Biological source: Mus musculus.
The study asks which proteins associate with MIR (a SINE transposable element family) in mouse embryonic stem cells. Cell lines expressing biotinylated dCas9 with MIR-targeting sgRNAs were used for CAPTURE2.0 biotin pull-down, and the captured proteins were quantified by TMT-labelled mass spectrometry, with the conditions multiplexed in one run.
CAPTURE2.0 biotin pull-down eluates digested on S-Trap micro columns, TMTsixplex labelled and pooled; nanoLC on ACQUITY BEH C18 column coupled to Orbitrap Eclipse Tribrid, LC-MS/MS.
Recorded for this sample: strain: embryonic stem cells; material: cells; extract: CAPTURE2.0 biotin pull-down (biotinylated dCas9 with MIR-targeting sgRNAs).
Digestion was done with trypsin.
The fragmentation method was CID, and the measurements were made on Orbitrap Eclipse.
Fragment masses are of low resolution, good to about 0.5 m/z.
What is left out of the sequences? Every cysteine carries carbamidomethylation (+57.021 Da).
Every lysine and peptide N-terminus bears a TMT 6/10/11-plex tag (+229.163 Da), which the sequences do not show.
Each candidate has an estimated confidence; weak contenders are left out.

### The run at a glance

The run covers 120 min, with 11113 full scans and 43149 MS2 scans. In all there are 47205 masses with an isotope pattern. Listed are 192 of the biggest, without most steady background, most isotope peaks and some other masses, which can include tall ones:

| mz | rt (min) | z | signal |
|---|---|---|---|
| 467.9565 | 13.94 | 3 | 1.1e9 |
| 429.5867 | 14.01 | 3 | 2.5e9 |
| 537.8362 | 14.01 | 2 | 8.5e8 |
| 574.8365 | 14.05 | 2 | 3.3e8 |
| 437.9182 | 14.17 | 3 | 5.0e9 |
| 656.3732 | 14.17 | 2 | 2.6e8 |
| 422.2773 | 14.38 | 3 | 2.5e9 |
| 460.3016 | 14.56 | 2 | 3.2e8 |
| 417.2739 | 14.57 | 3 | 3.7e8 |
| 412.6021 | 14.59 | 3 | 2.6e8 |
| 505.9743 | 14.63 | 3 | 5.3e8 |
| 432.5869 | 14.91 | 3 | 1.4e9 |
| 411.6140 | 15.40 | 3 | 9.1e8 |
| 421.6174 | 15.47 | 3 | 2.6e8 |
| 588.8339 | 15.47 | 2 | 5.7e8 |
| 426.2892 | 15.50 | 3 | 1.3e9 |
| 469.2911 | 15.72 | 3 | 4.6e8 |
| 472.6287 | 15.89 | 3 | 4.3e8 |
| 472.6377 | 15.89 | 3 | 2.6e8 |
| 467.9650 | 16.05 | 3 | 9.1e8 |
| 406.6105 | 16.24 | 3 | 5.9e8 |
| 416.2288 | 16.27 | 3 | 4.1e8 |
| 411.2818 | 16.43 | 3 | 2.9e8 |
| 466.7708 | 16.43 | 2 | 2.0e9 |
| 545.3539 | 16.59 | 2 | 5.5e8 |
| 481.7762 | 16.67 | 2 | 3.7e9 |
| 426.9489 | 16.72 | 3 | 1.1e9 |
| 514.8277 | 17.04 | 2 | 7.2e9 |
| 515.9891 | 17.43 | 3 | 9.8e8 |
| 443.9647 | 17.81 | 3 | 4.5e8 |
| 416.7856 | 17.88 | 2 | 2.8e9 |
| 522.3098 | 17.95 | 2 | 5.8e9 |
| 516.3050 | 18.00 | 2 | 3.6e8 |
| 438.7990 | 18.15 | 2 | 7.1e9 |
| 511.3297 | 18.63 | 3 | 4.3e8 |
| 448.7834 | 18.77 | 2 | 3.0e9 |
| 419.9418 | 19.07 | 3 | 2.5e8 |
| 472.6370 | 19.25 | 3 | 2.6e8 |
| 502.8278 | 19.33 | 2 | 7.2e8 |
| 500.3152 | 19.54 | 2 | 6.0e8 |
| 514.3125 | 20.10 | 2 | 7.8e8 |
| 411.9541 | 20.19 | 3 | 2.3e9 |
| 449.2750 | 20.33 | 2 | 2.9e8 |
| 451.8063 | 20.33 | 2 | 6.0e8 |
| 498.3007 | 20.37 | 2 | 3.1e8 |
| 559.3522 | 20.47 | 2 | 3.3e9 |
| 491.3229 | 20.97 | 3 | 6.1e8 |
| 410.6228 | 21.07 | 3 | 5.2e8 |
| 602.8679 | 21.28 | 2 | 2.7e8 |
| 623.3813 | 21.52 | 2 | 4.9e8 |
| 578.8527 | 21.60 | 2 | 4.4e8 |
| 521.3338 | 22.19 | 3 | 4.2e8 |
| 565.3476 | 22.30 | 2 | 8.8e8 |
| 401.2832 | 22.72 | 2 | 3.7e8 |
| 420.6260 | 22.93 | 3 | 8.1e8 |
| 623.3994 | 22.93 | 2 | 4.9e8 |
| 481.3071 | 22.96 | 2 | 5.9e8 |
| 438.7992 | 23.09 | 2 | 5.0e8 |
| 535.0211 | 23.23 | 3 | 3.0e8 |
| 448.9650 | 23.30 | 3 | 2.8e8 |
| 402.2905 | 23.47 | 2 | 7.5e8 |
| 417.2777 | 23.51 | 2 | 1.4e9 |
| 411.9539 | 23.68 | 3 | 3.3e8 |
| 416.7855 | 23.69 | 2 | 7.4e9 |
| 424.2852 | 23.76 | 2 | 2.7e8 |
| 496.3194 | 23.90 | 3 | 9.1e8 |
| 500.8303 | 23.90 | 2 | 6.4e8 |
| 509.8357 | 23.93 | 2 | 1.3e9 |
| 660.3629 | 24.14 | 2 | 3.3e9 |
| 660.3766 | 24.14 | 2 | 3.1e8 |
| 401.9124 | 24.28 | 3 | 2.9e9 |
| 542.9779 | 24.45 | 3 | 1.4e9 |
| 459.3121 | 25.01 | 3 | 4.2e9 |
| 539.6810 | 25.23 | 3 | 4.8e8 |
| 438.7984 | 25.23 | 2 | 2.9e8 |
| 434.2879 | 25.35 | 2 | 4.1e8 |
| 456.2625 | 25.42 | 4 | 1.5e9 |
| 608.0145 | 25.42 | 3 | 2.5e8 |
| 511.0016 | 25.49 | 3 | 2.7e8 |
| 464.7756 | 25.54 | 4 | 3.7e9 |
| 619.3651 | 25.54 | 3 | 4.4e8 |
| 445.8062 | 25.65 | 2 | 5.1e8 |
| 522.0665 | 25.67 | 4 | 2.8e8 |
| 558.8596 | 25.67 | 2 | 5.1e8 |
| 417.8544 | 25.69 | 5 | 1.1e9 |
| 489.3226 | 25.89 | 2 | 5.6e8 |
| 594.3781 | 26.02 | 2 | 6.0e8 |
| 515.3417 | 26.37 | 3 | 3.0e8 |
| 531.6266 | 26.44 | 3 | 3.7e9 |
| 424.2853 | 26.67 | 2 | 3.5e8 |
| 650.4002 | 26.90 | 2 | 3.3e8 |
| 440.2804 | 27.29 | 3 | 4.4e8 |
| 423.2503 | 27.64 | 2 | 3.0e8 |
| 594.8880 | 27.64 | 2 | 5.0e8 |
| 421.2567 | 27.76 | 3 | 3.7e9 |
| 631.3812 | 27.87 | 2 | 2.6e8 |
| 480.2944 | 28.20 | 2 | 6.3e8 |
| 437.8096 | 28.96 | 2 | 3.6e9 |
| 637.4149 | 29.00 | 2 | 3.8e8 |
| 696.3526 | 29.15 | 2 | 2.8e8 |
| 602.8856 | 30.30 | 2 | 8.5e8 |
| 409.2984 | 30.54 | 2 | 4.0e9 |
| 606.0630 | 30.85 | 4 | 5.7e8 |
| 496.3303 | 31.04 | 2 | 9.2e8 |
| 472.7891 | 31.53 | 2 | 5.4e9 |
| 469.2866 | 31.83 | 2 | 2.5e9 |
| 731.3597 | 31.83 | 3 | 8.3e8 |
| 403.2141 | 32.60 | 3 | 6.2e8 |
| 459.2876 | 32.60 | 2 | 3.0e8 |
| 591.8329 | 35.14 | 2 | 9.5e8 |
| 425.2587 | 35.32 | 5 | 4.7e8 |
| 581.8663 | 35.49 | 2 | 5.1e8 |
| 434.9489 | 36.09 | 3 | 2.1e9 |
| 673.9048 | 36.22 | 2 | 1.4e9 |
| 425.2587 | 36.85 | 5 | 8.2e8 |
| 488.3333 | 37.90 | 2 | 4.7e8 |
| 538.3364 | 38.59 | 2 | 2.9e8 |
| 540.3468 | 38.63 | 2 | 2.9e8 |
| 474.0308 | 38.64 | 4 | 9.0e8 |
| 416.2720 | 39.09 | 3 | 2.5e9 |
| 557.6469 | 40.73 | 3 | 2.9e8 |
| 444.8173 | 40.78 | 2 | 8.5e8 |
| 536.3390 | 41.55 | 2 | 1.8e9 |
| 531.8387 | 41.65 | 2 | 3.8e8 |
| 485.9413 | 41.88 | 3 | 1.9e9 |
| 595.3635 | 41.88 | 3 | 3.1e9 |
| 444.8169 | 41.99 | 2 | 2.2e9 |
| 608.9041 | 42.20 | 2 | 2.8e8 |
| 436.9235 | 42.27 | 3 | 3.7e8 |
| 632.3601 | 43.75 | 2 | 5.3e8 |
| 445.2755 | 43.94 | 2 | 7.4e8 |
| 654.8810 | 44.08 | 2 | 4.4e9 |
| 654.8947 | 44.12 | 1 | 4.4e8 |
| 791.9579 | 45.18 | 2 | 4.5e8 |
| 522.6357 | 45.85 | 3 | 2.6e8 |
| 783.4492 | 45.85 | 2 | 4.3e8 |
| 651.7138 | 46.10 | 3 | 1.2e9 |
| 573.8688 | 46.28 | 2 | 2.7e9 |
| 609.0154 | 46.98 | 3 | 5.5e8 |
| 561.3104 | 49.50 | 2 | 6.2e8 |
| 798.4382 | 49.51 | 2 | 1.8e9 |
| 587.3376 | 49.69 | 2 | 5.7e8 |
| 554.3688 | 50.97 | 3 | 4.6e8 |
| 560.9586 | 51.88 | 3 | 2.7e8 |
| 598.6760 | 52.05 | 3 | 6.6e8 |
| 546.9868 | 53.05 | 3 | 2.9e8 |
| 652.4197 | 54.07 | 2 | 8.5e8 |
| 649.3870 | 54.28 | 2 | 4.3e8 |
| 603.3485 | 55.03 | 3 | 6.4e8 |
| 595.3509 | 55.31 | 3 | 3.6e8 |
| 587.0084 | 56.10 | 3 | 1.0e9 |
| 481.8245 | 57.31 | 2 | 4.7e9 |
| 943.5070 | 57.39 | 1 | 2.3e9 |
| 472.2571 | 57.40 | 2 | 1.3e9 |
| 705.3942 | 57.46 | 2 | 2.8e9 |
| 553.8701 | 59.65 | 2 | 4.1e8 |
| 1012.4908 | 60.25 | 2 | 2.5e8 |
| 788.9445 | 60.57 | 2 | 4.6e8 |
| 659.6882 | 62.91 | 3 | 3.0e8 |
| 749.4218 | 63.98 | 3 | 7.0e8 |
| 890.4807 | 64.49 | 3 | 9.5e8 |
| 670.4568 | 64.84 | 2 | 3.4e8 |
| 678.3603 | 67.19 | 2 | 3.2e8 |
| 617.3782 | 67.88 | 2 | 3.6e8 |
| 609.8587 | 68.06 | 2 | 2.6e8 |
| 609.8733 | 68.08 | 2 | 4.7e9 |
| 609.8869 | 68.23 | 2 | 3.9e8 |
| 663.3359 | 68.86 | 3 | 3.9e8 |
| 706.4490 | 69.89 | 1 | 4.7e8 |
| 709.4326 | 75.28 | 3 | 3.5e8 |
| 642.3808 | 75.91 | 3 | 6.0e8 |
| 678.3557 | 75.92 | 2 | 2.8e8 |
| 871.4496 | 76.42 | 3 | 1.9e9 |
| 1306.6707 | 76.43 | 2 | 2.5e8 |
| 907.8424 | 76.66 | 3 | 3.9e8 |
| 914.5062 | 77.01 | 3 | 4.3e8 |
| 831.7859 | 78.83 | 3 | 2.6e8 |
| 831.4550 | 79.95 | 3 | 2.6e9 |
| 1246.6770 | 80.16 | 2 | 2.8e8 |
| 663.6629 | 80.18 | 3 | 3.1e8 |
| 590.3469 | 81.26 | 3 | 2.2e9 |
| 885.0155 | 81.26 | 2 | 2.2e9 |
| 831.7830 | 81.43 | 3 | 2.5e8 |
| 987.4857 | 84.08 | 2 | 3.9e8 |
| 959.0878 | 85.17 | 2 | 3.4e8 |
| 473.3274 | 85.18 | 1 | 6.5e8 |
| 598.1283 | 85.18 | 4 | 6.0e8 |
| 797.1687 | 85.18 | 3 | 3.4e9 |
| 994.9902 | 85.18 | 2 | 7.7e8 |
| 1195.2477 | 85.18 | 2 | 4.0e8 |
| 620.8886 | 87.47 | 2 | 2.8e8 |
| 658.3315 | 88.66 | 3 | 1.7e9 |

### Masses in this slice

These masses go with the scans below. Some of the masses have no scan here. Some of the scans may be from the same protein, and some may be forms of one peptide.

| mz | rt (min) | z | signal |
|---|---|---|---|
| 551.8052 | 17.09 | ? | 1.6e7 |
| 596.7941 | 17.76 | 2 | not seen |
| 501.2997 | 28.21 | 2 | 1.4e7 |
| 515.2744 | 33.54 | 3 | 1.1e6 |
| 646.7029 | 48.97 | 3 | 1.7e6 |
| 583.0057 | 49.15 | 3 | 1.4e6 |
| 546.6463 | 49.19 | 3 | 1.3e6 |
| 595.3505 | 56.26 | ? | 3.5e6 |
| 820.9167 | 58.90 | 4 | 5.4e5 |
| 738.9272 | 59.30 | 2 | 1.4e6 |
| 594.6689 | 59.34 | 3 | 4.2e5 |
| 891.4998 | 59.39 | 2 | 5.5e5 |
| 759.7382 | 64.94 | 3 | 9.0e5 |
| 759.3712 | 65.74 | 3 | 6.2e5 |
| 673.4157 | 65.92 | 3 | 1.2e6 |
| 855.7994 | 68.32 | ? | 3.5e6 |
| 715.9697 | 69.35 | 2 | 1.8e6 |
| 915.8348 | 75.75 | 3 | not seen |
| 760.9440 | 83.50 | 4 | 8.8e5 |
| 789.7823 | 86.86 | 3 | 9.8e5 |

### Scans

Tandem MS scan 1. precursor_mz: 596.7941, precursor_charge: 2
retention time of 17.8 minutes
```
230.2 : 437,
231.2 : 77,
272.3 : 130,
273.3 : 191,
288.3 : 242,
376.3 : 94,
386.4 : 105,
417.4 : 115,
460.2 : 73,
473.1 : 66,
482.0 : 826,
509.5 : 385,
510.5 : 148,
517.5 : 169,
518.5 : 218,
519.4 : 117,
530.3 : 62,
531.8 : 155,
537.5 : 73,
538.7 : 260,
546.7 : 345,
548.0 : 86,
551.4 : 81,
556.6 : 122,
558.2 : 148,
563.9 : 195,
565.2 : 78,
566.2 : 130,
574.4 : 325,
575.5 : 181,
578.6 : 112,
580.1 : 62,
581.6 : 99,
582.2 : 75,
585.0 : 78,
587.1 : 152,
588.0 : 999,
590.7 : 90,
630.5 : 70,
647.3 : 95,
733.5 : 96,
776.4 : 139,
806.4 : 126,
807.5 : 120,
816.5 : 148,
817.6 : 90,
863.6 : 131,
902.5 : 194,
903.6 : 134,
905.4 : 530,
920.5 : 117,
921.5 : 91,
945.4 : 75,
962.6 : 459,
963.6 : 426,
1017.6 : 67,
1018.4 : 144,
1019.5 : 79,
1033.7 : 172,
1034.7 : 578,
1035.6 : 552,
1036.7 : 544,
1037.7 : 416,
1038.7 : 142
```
Fragment assignments:
588.0 parent-H2O++
905.4 b5+
546.7 y4+
288.3 y2+
518.5 b2+
1018.4 b6+
776.4 b4+
417.4 y3+
647.3 b3+
1019.5 b6+ M+1
630.5 b3-NH3+
Sequence: CQEEELR
Est. probability: 40%

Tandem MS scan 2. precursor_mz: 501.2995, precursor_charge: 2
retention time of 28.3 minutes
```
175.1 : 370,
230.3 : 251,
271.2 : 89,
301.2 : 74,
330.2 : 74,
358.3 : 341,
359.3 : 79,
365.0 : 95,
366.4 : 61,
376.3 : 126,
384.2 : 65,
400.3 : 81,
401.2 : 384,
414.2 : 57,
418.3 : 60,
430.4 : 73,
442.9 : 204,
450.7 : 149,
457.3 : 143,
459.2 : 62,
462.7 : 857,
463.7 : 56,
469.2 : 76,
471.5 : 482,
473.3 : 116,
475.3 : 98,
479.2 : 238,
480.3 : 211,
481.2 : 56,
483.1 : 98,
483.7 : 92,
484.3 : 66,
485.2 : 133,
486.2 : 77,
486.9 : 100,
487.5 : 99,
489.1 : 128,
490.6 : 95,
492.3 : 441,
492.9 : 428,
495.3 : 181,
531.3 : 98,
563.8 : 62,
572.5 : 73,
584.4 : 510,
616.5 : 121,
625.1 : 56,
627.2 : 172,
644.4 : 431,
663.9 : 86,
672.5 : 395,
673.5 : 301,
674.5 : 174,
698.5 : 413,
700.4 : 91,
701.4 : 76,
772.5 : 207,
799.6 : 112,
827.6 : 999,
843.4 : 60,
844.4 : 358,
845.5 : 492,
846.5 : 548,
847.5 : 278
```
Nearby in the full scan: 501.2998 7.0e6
Fragment assignments:
827.6 b6+
471.5 b3+
492.3 parent-H2O++
644.4 y5+
175.1 y1+
358.3 b2+
531.3 y4+
271.2 y2-H2O+
359.3 b2+ M+1
330.2 a2+
301.2 b1+
572.5 a4+
384.2 y3-H2O+
Sequence: AGIEINR
Est. probability: 55%
Other contenders: AGVEQLR (prob. 15%); AGIIENR (prob. 5%)

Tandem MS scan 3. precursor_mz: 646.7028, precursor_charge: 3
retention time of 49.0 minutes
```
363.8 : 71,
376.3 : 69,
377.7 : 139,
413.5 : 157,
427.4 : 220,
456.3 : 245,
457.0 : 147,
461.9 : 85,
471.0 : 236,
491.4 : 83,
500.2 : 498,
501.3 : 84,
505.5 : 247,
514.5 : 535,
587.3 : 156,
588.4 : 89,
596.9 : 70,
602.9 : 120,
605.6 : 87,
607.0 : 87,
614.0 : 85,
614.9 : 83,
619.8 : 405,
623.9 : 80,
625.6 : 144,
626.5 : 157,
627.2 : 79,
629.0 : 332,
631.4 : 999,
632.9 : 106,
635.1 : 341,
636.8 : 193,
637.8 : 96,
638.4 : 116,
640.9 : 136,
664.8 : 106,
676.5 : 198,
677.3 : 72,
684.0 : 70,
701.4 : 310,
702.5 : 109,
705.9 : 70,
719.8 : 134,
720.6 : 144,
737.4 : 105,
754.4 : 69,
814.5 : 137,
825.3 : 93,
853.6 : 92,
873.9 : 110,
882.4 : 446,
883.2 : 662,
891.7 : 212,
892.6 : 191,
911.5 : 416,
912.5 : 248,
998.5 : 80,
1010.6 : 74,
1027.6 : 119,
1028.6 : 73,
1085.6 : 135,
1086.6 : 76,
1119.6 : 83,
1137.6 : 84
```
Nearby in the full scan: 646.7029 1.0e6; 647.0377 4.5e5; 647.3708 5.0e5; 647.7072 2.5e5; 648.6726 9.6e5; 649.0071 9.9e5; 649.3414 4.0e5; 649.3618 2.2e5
Fragment assignments:
514.5 b8++
500.2 y4+
882.4 b15++
911.5 y8+
619.8 b10++
701.4 y6+
912.5 y8+ M+1
505.5 b8-H2O++
456.3 y8++
471.0 b7++
427.4 b6++
676.5 b11++
587.3 y5+
720.6 y14++
377.7 b5++
814.5 y7+
640.9 parent-H2O+++
1085.6 y10+
719.8 b12++
1027.6 b8+
702.5 y6+ M+1
737.4 b5-NH3+
825.3 b14++
853.6 b6+
501.3 y4+ M+1
998.5 y9+
1086.6 y10+ M+1
1010.6 b8-NH3+
1028.6 b8+ M+1
754.4 b5+
Sequence: RIPSAVSSPLNSPLDR
Est. probability: 99%

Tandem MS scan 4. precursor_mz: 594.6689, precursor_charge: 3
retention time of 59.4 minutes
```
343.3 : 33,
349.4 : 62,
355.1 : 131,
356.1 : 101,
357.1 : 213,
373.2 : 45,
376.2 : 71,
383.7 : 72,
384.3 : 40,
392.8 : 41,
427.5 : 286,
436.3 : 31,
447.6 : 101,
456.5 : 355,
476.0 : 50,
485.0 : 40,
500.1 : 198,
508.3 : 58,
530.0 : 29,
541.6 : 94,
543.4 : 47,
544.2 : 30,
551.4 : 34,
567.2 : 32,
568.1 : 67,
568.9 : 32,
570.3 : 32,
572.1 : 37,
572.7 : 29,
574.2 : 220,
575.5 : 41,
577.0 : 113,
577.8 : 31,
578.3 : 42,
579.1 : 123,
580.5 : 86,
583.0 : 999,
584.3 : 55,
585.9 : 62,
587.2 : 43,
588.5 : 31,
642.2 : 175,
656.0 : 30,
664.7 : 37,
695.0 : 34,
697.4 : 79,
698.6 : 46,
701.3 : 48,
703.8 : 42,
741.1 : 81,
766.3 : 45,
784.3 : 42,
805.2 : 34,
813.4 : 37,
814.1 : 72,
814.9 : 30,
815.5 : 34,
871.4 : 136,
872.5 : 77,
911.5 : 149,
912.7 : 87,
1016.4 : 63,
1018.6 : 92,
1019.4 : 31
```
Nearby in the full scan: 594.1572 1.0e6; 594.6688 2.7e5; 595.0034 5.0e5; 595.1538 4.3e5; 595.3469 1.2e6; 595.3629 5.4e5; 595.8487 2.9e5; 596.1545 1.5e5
Against scan 3, this peptide measures about 156.10 Da lighter. Recurring here: scan 3's y5+, y6+, y8+ and y8++. Moved by the same mass, divided by the ion's charge: that scan's b6+ to 697.4 (b5+ here), b8+ to 871.4 (b7+ here), b10++ to 541.6 (b9++ here), b12++ to 642.2 (b11++ here).
Fragment assignments:
456.5 y8++
500.1 y4+ or y9++
642.2 b11++
911.5 y8+
871.4 b7+
541.6 b9++
697.4 b5+
872.5 b7+ M+1
701.3 y6+
543.4 y10++
698.6 b5+ M+1
587.2 y5+
784.3 b6+
343.3 b1+
Sequence: IPSAVSSPLNSPLDR
Est. probability: 99%

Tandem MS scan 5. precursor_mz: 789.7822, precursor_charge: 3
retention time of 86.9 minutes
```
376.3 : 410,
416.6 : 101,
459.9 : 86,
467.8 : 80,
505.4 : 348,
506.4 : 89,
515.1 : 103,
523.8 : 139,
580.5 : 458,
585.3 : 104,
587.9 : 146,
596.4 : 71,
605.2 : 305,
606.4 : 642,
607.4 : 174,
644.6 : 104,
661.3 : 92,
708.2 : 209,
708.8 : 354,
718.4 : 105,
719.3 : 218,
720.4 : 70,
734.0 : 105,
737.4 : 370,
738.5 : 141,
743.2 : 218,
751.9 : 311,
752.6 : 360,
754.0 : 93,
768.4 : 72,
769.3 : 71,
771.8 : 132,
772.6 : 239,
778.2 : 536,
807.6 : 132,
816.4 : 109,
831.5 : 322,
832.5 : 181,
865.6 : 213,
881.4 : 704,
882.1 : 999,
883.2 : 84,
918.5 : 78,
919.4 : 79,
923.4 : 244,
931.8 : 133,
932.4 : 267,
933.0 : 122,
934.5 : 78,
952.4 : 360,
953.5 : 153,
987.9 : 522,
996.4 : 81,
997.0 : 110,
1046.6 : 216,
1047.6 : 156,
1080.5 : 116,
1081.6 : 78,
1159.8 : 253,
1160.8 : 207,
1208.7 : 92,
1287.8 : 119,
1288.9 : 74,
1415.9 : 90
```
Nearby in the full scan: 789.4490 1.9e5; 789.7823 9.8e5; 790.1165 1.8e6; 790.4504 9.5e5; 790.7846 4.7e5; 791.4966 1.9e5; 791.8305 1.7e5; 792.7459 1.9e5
Fragment assignments:
882.1 y13++
881.4 b13++
606.4 y3+
580.5 b8++
376.3 y1+
737.4 y4+
952.4 y6+
708.8 b10++
505.4 y2+
831.5 b5+
751.9 b11++
605.2 y8++
1159.8 b8+
743.2 b11-H2O++
719.3 y4-H2O+
1046.6 b7+
865.6 y5+
1160.8 b8+ M+1
832.5 b5+ M+1
607.4 y3+ M+1
1047.6 b7+ M+1
953.5 y6+ M+1
738.5 y4+ M+1
1287.8 b9+
1080.5 y7+
997.0 b15++
816.4 b12++ or y12-H2O++
718.4 b4+
644.6 b9++
1208.7 y8+
661.3 y9++
1415.9 b10+
506.4 y2+ M+1
459.9 b6++
467.8 y6-H2O++
918.5 b6+
934.5 y6-H2O+
1081.6 y7+ M+1
1288.9 b9+ M+1
Sequence: VLYLLSQLQQSQMTEK
Est. probability: 99%

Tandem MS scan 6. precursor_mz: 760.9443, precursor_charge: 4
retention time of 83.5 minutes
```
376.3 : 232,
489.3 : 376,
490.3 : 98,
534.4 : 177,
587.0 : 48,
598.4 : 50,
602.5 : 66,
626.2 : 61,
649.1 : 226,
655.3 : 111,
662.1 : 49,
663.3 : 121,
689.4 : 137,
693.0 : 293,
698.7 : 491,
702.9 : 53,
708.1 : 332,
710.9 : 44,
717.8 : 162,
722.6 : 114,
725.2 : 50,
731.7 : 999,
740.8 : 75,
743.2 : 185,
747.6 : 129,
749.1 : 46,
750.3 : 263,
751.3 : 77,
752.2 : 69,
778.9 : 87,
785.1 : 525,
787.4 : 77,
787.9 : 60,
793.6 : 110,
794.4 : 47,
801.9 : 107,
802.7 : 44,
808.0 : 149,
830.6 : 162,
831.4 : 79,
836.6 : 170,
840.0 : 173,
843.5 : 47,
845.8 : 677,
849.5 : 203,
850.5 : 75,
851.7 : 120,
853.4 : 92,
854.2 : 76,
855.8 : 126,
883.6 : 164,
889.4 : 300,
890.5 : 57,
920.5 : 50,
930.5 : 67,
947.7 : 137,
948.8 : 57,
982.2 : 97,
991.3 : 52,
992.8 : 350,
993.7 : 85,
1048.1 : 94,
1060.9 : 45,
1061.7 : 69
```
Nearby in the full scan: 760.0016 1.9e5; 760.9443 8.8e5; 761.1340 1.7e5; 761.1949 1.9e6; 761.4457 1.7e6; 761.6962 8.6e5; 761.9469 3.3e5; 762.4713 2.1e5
Fragment assignments:
489.3 y2+
376.3 y1+
689.4 y4+
947.7 y7+ or b14++
490.3 y2+ M+1
982.2 b15-H2O++
1048.1 b16++
853.4 b12++
930.5 y7-NH3+
602.5 y3+
991.3 b15++
725.2 y12++
Sequence: KPAFNLSAFGTLSTSLGNSSILK
Est. probability: 90%

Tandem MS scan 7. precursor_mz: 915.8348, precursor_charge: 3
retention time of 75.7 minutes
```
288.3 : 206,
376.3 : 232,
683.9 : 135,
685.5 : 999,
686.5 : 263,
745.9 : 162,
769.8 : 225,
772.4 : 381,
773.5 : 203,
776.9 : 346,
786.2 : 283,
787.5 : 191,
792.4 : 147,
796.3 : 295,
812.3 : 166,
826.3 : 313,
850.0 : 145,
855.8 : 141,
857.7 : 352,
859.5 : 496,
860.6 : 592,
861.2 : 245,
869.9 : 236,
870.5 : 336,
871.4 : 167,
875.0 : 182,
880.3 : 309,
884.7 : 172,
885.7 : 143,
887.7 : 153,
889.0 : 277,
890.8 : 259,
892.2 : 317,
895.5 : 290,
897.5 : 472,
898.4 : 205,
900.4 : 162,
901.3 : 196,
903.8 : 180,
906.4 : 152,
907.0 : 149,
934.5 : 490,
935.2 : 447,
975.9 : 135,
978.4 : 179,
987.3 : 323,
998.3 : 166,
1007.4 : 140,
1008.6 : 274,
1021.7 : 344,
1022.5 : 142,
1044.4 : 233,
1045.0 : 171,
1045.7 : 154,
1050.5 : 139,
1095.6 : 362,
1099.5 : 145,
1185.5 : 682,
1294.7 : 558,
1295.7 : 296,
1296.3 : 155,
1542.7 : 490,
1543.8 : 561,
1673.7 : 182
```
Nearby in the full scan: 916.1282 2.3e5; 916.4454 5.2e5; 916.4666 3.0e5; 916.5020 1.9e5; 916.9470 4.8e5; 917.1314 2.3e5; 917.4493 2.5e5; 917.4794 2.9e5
Fragment assignments:
685.5 y4+
1185.5 b21++
1294.7 b11+
859.5 y6+
934.5 b16-H2O++ or a7+
772.4 y5+
1021.7 b18-H2O++
987.3 b17++
892.2 y15++
1295.7 b11+ M+1
686.5 y4+ M+1
869.9 b15++
376.3 y1+
769.8 y12++
773.5 y5+ M+1
745.9 b13++
792.4 b5+
Sequence: VQM[Oxidation]TSLGSTGSPVFTFSSPIVK isolated at M+1
Est. probability: 90%

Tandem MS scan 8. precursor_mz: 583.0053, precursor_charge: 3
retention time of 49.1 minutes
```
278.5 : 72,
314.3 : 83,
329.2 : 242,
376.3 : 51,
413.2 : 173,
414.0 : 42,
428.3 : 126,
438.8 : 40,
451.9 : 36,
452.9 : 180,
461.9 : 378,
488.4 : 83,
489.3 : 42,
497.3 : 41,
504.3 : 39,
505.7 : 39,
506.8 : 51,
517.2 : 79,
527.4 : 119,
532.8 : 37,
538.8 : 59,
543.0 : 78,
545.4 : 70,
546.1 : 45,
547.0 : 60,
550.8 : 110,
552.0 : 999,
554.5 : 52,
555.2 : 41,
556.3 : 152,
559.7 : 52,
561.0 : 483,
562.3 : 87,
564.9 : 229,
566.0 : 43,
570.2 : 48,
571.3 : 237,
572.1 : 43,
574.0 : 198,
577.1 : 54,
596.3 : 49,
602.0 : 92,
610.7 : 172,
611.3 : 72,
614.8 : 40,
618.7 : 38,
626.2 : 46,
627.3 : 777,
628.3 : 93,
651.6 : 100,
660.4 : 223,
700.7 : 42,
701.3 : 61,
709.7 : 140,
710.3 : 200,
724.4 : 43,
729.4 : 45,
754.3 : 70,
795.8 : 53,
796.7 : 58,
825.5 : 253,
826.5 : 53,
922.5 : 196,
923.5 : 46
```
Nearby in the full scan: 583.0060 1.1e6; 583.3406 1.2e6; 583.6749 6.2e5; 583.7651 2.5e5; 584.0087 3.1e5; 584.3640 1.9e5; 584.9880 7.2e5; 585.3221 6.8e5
Fragment assignments:
552.0 y11-H2O++
627.3 b4+
561.0 y11++
461.9 y9++ or b7++
825.5 y8+ or b6+
329.2 y3+
660.4 y13++ or b11++
710.3 b12++
922.5 y9+ or b7+
452.9 b7-H2O++ or y9-H2O++
413.2 y8++
610.7 b10++
556.3 b3+
428.3 y4+ or b2+
527.4 y5+
651.6 b11-H2O++ or y13-H2O++
628.3 b4+ M+1
602.0 b10-H2O++
488.4 b8-H2O++
314.3 b4++
596.3 y12++
724.4 b5+
497.3 b8++
Sequence: TPQAPTPANLVVGPR
Est. probability: 99%

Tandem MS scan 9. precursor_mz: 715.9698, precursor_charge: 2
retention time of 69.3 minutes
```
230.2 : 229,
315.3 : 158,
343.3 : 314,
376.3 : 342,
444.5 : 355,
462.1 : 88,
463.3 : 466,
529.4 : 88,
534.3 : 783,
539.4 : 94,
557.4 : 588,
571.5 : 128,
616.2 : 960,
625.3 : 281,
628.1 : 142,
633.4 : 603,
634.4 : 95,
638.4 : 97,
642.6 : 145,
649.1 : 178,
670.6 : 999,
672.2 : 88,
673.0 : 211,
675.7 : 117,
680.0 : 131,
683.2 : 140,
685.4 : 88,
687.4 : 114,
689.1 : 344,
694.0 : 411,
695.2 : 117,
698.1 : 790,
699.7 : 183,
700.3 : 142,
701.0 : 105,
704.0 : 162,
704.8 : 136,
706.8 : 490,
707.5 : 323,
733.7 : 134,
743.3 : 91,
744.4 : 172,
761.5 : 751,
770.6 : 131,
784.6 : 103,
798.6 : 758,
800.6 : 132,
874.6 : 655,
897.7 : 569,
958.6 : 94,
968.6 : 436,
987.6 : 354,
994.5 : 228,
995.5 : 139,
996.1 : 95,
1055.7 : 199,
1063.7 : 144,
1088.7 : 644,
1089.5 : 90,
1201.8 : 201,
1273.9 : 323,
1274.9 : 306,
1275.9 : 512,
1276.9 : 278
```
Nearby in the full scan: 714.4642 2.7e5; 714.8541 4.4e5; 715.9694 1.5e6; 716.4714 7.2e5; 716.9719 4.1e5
Fragment assignments:
534.3 y3+
798.6 b5+
761.5 y5+
874.6 y6+
1088.7 y8+
633.4 y4+
557.4 b3+
897.7 b6+
706.8 parent-H2O++
463.3 y2+
968.6 b7+
444.5 b2+
987.6 y7+
376.3 y1+
343.3 b1+
1055.7 b8+
315.3 a1+
634.4 y4+ M+1
539.4 b3-H2O+
1089.5 y8+ M+1
529.4 a3+
Sequence: LTLLQVASK
Est. probability: 99%

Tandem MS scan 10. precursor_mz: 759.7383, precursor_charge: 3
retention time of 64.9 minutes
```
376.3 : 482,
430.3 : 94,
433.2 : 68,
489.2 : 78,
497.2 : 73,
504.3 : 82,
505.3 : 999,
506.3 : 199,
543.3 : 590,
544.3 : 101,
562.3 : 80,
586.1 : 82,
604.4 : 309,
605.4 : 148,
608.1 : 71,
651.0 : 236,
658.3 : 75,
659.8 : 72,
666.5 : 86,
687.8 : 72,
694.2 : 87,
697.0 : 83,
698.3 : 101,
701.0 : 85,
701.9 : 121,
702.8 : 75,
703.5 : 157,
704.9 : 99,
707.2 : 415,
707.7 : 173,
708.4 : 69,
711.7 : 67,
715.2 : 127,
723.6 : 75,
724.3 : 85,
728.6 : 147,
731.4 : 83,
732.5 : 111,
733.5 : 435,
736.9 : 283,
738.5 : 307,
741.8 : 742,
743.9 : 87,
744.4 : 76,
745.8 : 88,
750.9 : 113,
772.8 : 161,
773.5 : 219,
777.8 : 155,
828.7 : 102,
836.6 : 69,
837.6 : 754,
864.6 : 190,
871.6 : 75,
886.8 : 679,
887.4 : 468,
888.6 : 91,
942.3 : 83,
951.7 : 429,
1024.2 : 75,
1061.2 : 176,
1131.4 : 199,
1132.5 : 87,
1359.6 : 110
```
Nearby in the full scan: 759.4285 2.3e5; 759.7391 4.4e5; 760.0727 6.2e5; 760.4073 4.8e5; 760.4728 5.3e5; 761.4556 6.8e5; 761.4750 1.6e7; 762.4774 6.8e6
Fragment assignments:
505.3 y2+
837.6 b13++
886.8 b14++
543.3 b3+
376.3 y1+
733.5 y4+
951.7 b15++
707.2 b11++
604.4 y3+
651.0 b10++
506.3 y2+ M+1
864.6 y5+
772.8 b12++
605.4 y3+ M+1
544.3 b3+ M+1
430.3 b2+
666.5 y9-H2O++
489.2 y6++
Sequence: SLLPNSSQDELMEVEK
Est. probability: 99%

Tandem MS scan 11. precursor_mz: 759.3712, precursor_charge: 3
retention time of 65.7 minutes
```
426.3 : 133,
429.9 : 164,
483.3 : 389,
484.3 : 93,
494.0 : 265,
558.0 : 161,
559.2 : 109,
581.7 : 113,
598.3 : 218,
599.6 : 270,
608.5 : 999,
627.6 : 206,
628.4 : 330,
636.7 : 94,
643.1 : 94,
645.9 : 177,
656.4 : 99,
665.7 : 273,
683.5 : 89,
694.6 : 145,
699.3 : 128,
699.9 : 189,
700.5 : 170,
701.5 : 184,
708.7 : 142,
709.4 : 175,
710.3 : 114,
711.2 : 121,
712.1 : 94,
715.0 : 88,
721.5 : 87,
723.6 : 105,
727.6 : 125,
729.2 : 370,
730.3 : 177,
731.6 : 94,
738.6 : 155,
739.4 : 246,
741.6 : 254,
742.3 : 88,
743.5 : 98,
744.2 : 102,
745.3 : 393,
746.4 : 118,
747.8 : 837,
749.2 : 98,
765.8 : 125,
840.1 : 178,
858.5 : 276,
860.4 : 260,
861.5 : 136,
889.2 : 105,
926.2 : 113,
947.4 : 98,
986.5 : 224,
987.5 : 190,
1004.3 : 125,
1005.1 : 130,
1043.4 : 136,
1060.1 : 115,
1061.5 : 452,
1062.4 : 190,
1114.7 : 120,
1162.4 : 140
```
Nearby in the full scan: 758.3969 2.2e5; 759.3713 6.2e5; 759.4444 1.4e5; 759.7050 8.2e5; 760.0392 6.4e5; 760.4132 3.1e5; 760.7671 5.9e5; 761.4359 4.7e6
Fragment assignments:
608.5 b9++
1061.5 y11+
745.3 b5+
483.3 y5+
729.2 y7+
858.5 b6+
665.7 b11++
860.4 y8+
986.5 b7+
598.3 y6+
1062.4 y11+ M+1
840.1 b14++
645.9 y13++
730.3 y7+ M+1
1162.4 y12+
861.5 y8+ M+1
426.3 y4+
1004.3 y10+
1114.7 b8+
746.4 b5+ M+1
926.2 b16++
581.7 y12++
947.4 y9+
484.3 y5+ M+1
Sequence: TPMSVLQQTGGSMMDGPGPR
Est. probability: 99%

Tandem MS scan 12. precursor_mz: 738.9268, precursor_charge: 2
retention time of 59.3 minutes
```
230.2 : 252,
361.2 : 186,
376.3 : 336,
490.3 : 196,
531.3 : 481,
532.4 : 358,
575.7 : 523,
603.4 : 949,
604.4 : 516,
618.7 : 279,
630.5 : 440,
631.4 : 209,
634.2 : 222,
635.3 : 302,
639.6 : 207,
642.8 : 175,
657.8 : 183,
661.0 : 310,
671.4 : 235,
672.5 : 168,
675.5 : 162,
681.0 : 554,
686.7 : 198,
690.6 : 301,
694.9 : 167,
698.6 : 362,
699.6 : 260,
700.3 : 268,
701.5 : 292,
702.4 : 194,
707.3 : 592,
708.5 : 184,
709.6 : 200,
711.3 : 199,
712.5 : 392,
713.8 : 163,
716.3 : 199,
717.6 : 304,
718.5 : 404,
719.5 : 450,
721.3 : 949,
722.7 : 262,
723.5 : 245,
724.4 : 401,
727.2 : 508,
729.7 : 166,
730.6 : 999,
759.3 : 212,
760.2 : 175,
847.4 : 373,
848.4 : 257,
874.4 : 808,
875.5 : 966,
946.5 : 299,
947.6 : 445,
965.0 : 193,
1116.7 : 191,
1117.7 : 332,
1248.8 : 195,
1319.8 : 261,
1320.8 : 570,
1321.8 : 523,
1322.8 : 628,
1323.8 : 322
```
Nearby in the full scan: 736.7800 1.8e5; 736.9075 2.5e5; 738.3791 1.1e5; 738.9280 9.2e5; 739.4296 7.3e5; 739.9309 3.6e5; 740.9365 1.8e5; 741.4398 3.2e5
Fragment assignments:
603.4 y3+
874.4 b6+
531.3 b3+
630.5 b4+
718.5 y4+
847.4 y5+
376.3 y1+
946.5 y6+
700.3 y4-H2O+
848.4 y5+ M+1
759.3 b5+
631.4 b4+ M+1
490.3 y2+
1116.7 y8+
361.2 b1+
Sequence: MGLVEDLNK
Est. probability: 99%

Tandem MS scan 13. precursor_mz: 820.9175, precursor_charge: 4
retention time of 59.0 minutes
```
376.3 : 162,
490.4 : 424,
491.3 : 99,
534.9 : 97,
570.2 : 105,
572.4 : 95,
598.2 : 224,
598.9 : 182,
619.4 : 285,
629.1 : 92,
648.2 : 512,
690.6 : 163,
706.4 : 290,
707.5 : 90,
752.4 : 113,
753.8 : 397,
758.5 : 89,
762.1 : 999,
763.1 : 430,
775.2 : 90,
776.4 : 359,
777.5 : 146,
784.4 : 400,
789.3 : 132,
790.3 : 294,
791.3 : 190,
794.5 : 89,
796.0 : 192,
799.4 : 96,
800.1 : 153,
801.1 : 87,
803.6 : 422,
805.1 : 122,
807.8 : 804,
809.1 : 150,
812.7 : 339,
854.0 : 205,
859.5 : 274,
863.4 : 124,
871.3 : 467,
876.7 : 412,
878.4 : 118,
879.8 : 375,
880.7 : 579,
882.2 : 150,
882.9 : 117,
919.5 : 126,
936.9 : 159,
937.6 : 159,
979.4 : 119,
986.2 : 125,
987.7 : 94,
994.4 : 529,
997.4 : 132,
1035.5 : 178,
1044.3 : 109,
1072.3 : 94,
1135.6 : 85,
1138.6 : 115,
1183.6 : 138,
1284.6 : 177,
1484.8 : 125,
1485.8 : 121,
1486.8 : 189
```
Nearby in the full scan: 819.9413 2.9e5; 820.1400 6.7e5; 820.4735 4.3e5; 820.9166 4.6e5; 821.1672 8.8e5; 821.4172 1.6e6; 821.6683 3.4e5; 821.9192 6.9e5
Fragment assignments:
762.1 b14++
994.4 y17++
490.4 y2+
879.8 y15++
776.4 b6+
706.4 y4+
619.4 y3+
690.6 y11++
376.3 y1+
936.9 y16++
777.5 b6+ M+1
863.4 b7+
878.4 y6+
1138.6 b10+
491.3 y2+ M+1
572.4 b4+
1072.3 y19++
707.5 y4+ M+1
758.5 b6-H2O+
Sequence: SSPAGFSFGAGVNNPPNAAIDTTATSENK
Est. probability: 99%

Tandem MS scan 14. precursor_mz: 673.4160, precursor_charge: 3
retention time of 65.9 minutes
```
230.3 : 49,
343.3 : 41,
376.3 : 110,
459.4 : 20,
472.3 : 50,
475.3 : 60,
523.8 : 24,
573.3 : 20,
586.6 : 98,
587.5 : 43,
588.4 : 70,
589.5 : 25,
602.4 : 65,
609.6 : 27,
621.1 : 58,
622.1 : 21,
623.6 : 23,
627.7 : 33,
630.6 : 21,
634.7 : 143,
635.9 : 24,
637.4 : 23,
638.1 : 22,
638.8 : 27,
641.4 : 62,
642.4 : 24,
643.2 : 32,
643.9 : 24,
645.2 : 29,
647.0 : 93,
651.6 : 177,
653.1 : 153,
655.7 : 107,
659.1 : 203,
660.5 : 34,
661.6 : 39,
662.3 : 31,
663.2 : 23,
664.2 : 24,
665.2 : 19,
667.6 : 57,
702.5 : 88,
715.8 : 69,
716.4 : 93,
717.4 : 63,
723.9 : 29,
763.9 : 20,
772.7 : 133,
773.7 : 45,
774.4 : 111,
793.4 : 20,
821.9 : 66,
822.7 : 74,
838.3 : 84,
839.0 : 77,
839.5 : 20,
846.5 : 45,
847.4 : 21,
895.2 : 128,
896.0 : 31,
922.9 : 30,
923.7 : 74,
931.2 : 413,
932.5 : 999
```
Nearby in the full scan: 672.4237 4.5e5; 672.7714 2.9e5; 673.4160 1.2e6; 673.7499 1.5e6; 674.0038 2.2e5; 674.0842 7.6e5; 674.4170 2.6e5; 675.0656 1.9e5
Fragment assignments:
659.1 y7++
651.6 b7++
772.7 b9++
774.4 y9++
376.3 y1+
702.5 b4+
838.3 y10++
588.4 y3+
602.4 y6++
475.3 y2+
472.3 b2+
846.5 y5+
343.3 b1+
589.5 y3+ M+1
847.4 y5+ M+1
573.3 b3+
Sequence: IETELKEELVK
Est. probability: 99%

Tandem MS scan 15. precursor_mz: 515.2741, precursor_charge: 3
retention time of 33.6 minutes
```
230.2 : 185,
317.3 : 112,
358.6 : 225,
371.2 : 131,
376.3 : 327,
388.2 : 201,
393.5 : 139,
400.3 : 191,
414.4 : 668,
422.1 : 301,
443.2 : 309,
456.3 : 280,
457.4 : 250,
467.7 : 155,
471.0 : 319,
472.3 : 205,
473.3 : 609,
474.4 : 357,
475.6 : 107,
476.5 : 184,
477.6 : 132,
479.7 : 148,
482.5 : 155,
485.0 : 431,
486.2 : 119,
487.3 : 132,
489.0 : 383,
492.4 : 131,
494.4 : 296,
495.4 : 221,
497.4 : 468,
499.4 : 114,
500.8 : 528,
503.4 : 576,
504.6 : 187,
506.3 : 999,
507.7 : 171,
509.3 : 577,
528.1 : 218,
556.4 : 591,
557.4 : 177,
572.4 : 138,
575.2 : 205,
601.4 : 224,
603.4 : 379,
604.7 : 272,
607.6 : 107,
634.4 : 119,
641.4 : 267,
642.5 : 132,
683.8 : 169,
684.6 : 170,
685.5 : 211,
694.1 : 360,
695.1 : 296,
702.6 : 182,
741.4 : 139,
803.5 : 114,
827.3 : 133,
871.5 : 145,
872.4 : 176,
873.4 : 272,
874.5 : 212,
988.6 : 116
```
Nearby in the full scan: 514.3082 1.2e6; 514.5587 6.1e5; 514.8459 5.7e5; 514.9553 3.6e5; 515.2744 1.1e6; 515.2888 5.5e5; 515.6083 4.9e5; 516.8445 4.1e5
Fragment assignments:
556.4 y4+
509.3 parent-H2O+++
443.2 y3+
422.1 y7++
601.4 b3+
685.5 b10++
472.3 b2+ or y8++
702.6 b4+
557.4 y4+ M+1
741.4 y6+
371.2 y6++
988.6 b7+
803.5 b5+
Sequence: ELETTGQIMHR
Est. probability: 99%

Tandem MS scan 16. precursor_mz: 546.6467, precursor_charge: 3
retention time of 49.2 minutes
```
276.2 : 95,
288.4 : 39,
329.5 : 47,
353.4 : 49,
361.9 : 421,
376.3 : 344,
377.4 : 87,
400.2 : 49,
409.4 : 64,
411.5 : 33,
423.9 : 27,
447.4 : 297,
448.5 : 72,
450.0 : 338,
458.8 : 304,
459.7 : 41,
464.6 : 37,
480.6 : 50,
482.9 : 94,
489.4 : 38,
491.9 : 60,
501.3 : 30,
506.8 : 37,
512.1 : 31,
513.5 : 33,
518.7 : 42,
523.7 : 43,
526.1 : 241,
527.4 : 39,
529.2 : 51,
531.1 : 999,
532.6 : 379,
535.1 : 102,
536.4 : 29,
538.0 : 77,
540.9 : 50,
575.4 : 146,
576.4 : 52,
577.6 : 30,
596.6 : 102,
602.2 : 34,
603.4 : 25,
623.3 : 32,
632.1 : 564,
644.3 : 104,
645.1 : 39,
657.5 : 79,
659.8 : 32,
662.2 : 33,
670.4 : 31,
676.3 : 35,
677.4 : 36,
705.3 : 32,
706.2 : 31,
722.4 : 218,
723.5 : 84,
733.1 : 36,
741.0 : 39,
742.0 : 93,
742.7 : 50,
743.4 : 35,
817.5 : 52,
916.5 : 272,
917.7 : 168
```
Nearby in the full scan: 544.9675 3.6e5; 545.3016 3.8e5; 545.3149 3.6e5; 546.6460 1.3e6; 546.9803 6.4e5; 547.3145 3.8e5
Fragment assignments:
632.1 b10++
361.9 y4++
532.6 b8++
376.3 y1+
450.0 b7-H2O++
458.8 b7++
447.4 y2+
916.5 b7+
722.4 y4+
575.4 y3+
596.6 b9++
377.4 y1+ M+1
723.5 y4+ M+1
448.5 y2+ M+1
817.5 b6+
Sequence: SGIDNTVFQAK
Est. probability: 99%

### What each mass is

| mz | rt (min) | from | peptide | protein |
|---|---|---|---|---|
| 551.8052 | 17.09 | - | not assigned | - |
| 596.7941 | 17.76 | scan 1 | CQEEELR (only a guess) | Kif4, if the peptide is right |
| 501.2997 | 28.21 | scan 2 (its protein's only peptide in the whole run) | AGIEINR (uncertain) | Caskin2, if the peptide is right (rests on one peptide) |
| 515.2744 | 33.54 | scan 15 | ELETTGQIMHR | Nipbl |
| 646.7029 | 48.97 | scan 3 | RIPSAVSSPLNSPLDR | Nup153 |
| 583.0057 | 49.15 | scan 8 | TPQAPTPANLVVGPR | Srrm2 |
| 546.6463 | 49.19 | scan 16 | SGIDNTVFQAK | Nup153 |
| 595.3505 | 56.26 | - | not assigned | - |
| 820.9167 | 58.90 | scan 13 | SSPAGFSFGAGVNNPPNAAIDTTATSENK | Nup153 |
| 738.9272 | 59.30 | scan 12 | MGLVEDLNK | Nipbl |
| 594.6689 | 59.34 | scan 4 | IPSAVSSPLNSPLDR | Nup153 |
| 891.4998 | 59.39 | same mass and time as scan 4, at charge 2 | IPSAVSSPLNSPLDR | Nup153 |
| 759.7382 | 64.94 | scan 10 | SLLPNSSQDELMEVEK | Srrm2 |
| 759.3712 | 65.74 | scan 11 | TPMSVLQQTGGSMMDGPGPR | Srrm2 |
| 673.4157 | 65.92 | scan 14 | IETELKEELVK | Kif4 |
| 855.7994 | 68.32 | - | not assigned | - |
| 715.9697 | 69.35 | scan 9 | LTLLQVASK | Kif4 |
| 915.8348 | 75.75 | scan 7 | VQM[Oxidation]TSLGSTGSPVFTFSSPIVK isolated at M+1 | Nup153 |
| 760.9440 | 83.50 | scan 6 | KPAFNLSAFGTLSTSLGNSSILK | Nup153 |
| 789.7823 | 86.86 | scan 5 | VLYLLSQLQQSQMTEK | Kif4 |

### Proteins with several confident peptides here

- Scans 3, 4, 6, 7, 13 and 16: 6 peptides of Nuclear pore complex protein Nup153 (Nup153, E9Q3G8). These scans cover residues 229-251, 328-354, 510-531 and 1006-1034 of its 1462 residues.
- Scans 5, 9 and 14: 3 peptides of Chromosome-associated kinesin KIF4 (Kif4, P33174). These scans cover residues 913-923, 932-947 and 995-1003 of its 1231 residues. Scan 1 may belong here too.
- Scans 8, 10 and 11: 3 peptides of Serine/arginine repetitive matrix protein 2 (Srrm2, Q8BTI8). These scans cover residues 1188-1203, 2096-2115 and 2281-2295 of its 2703 residues.
- Scans 12 and 15: 2 peptides of Nipped-B-like protein (Nipbl, Q6KCD5). These scans cover residues 983-991 and 1703-1713 of its 2798 residues.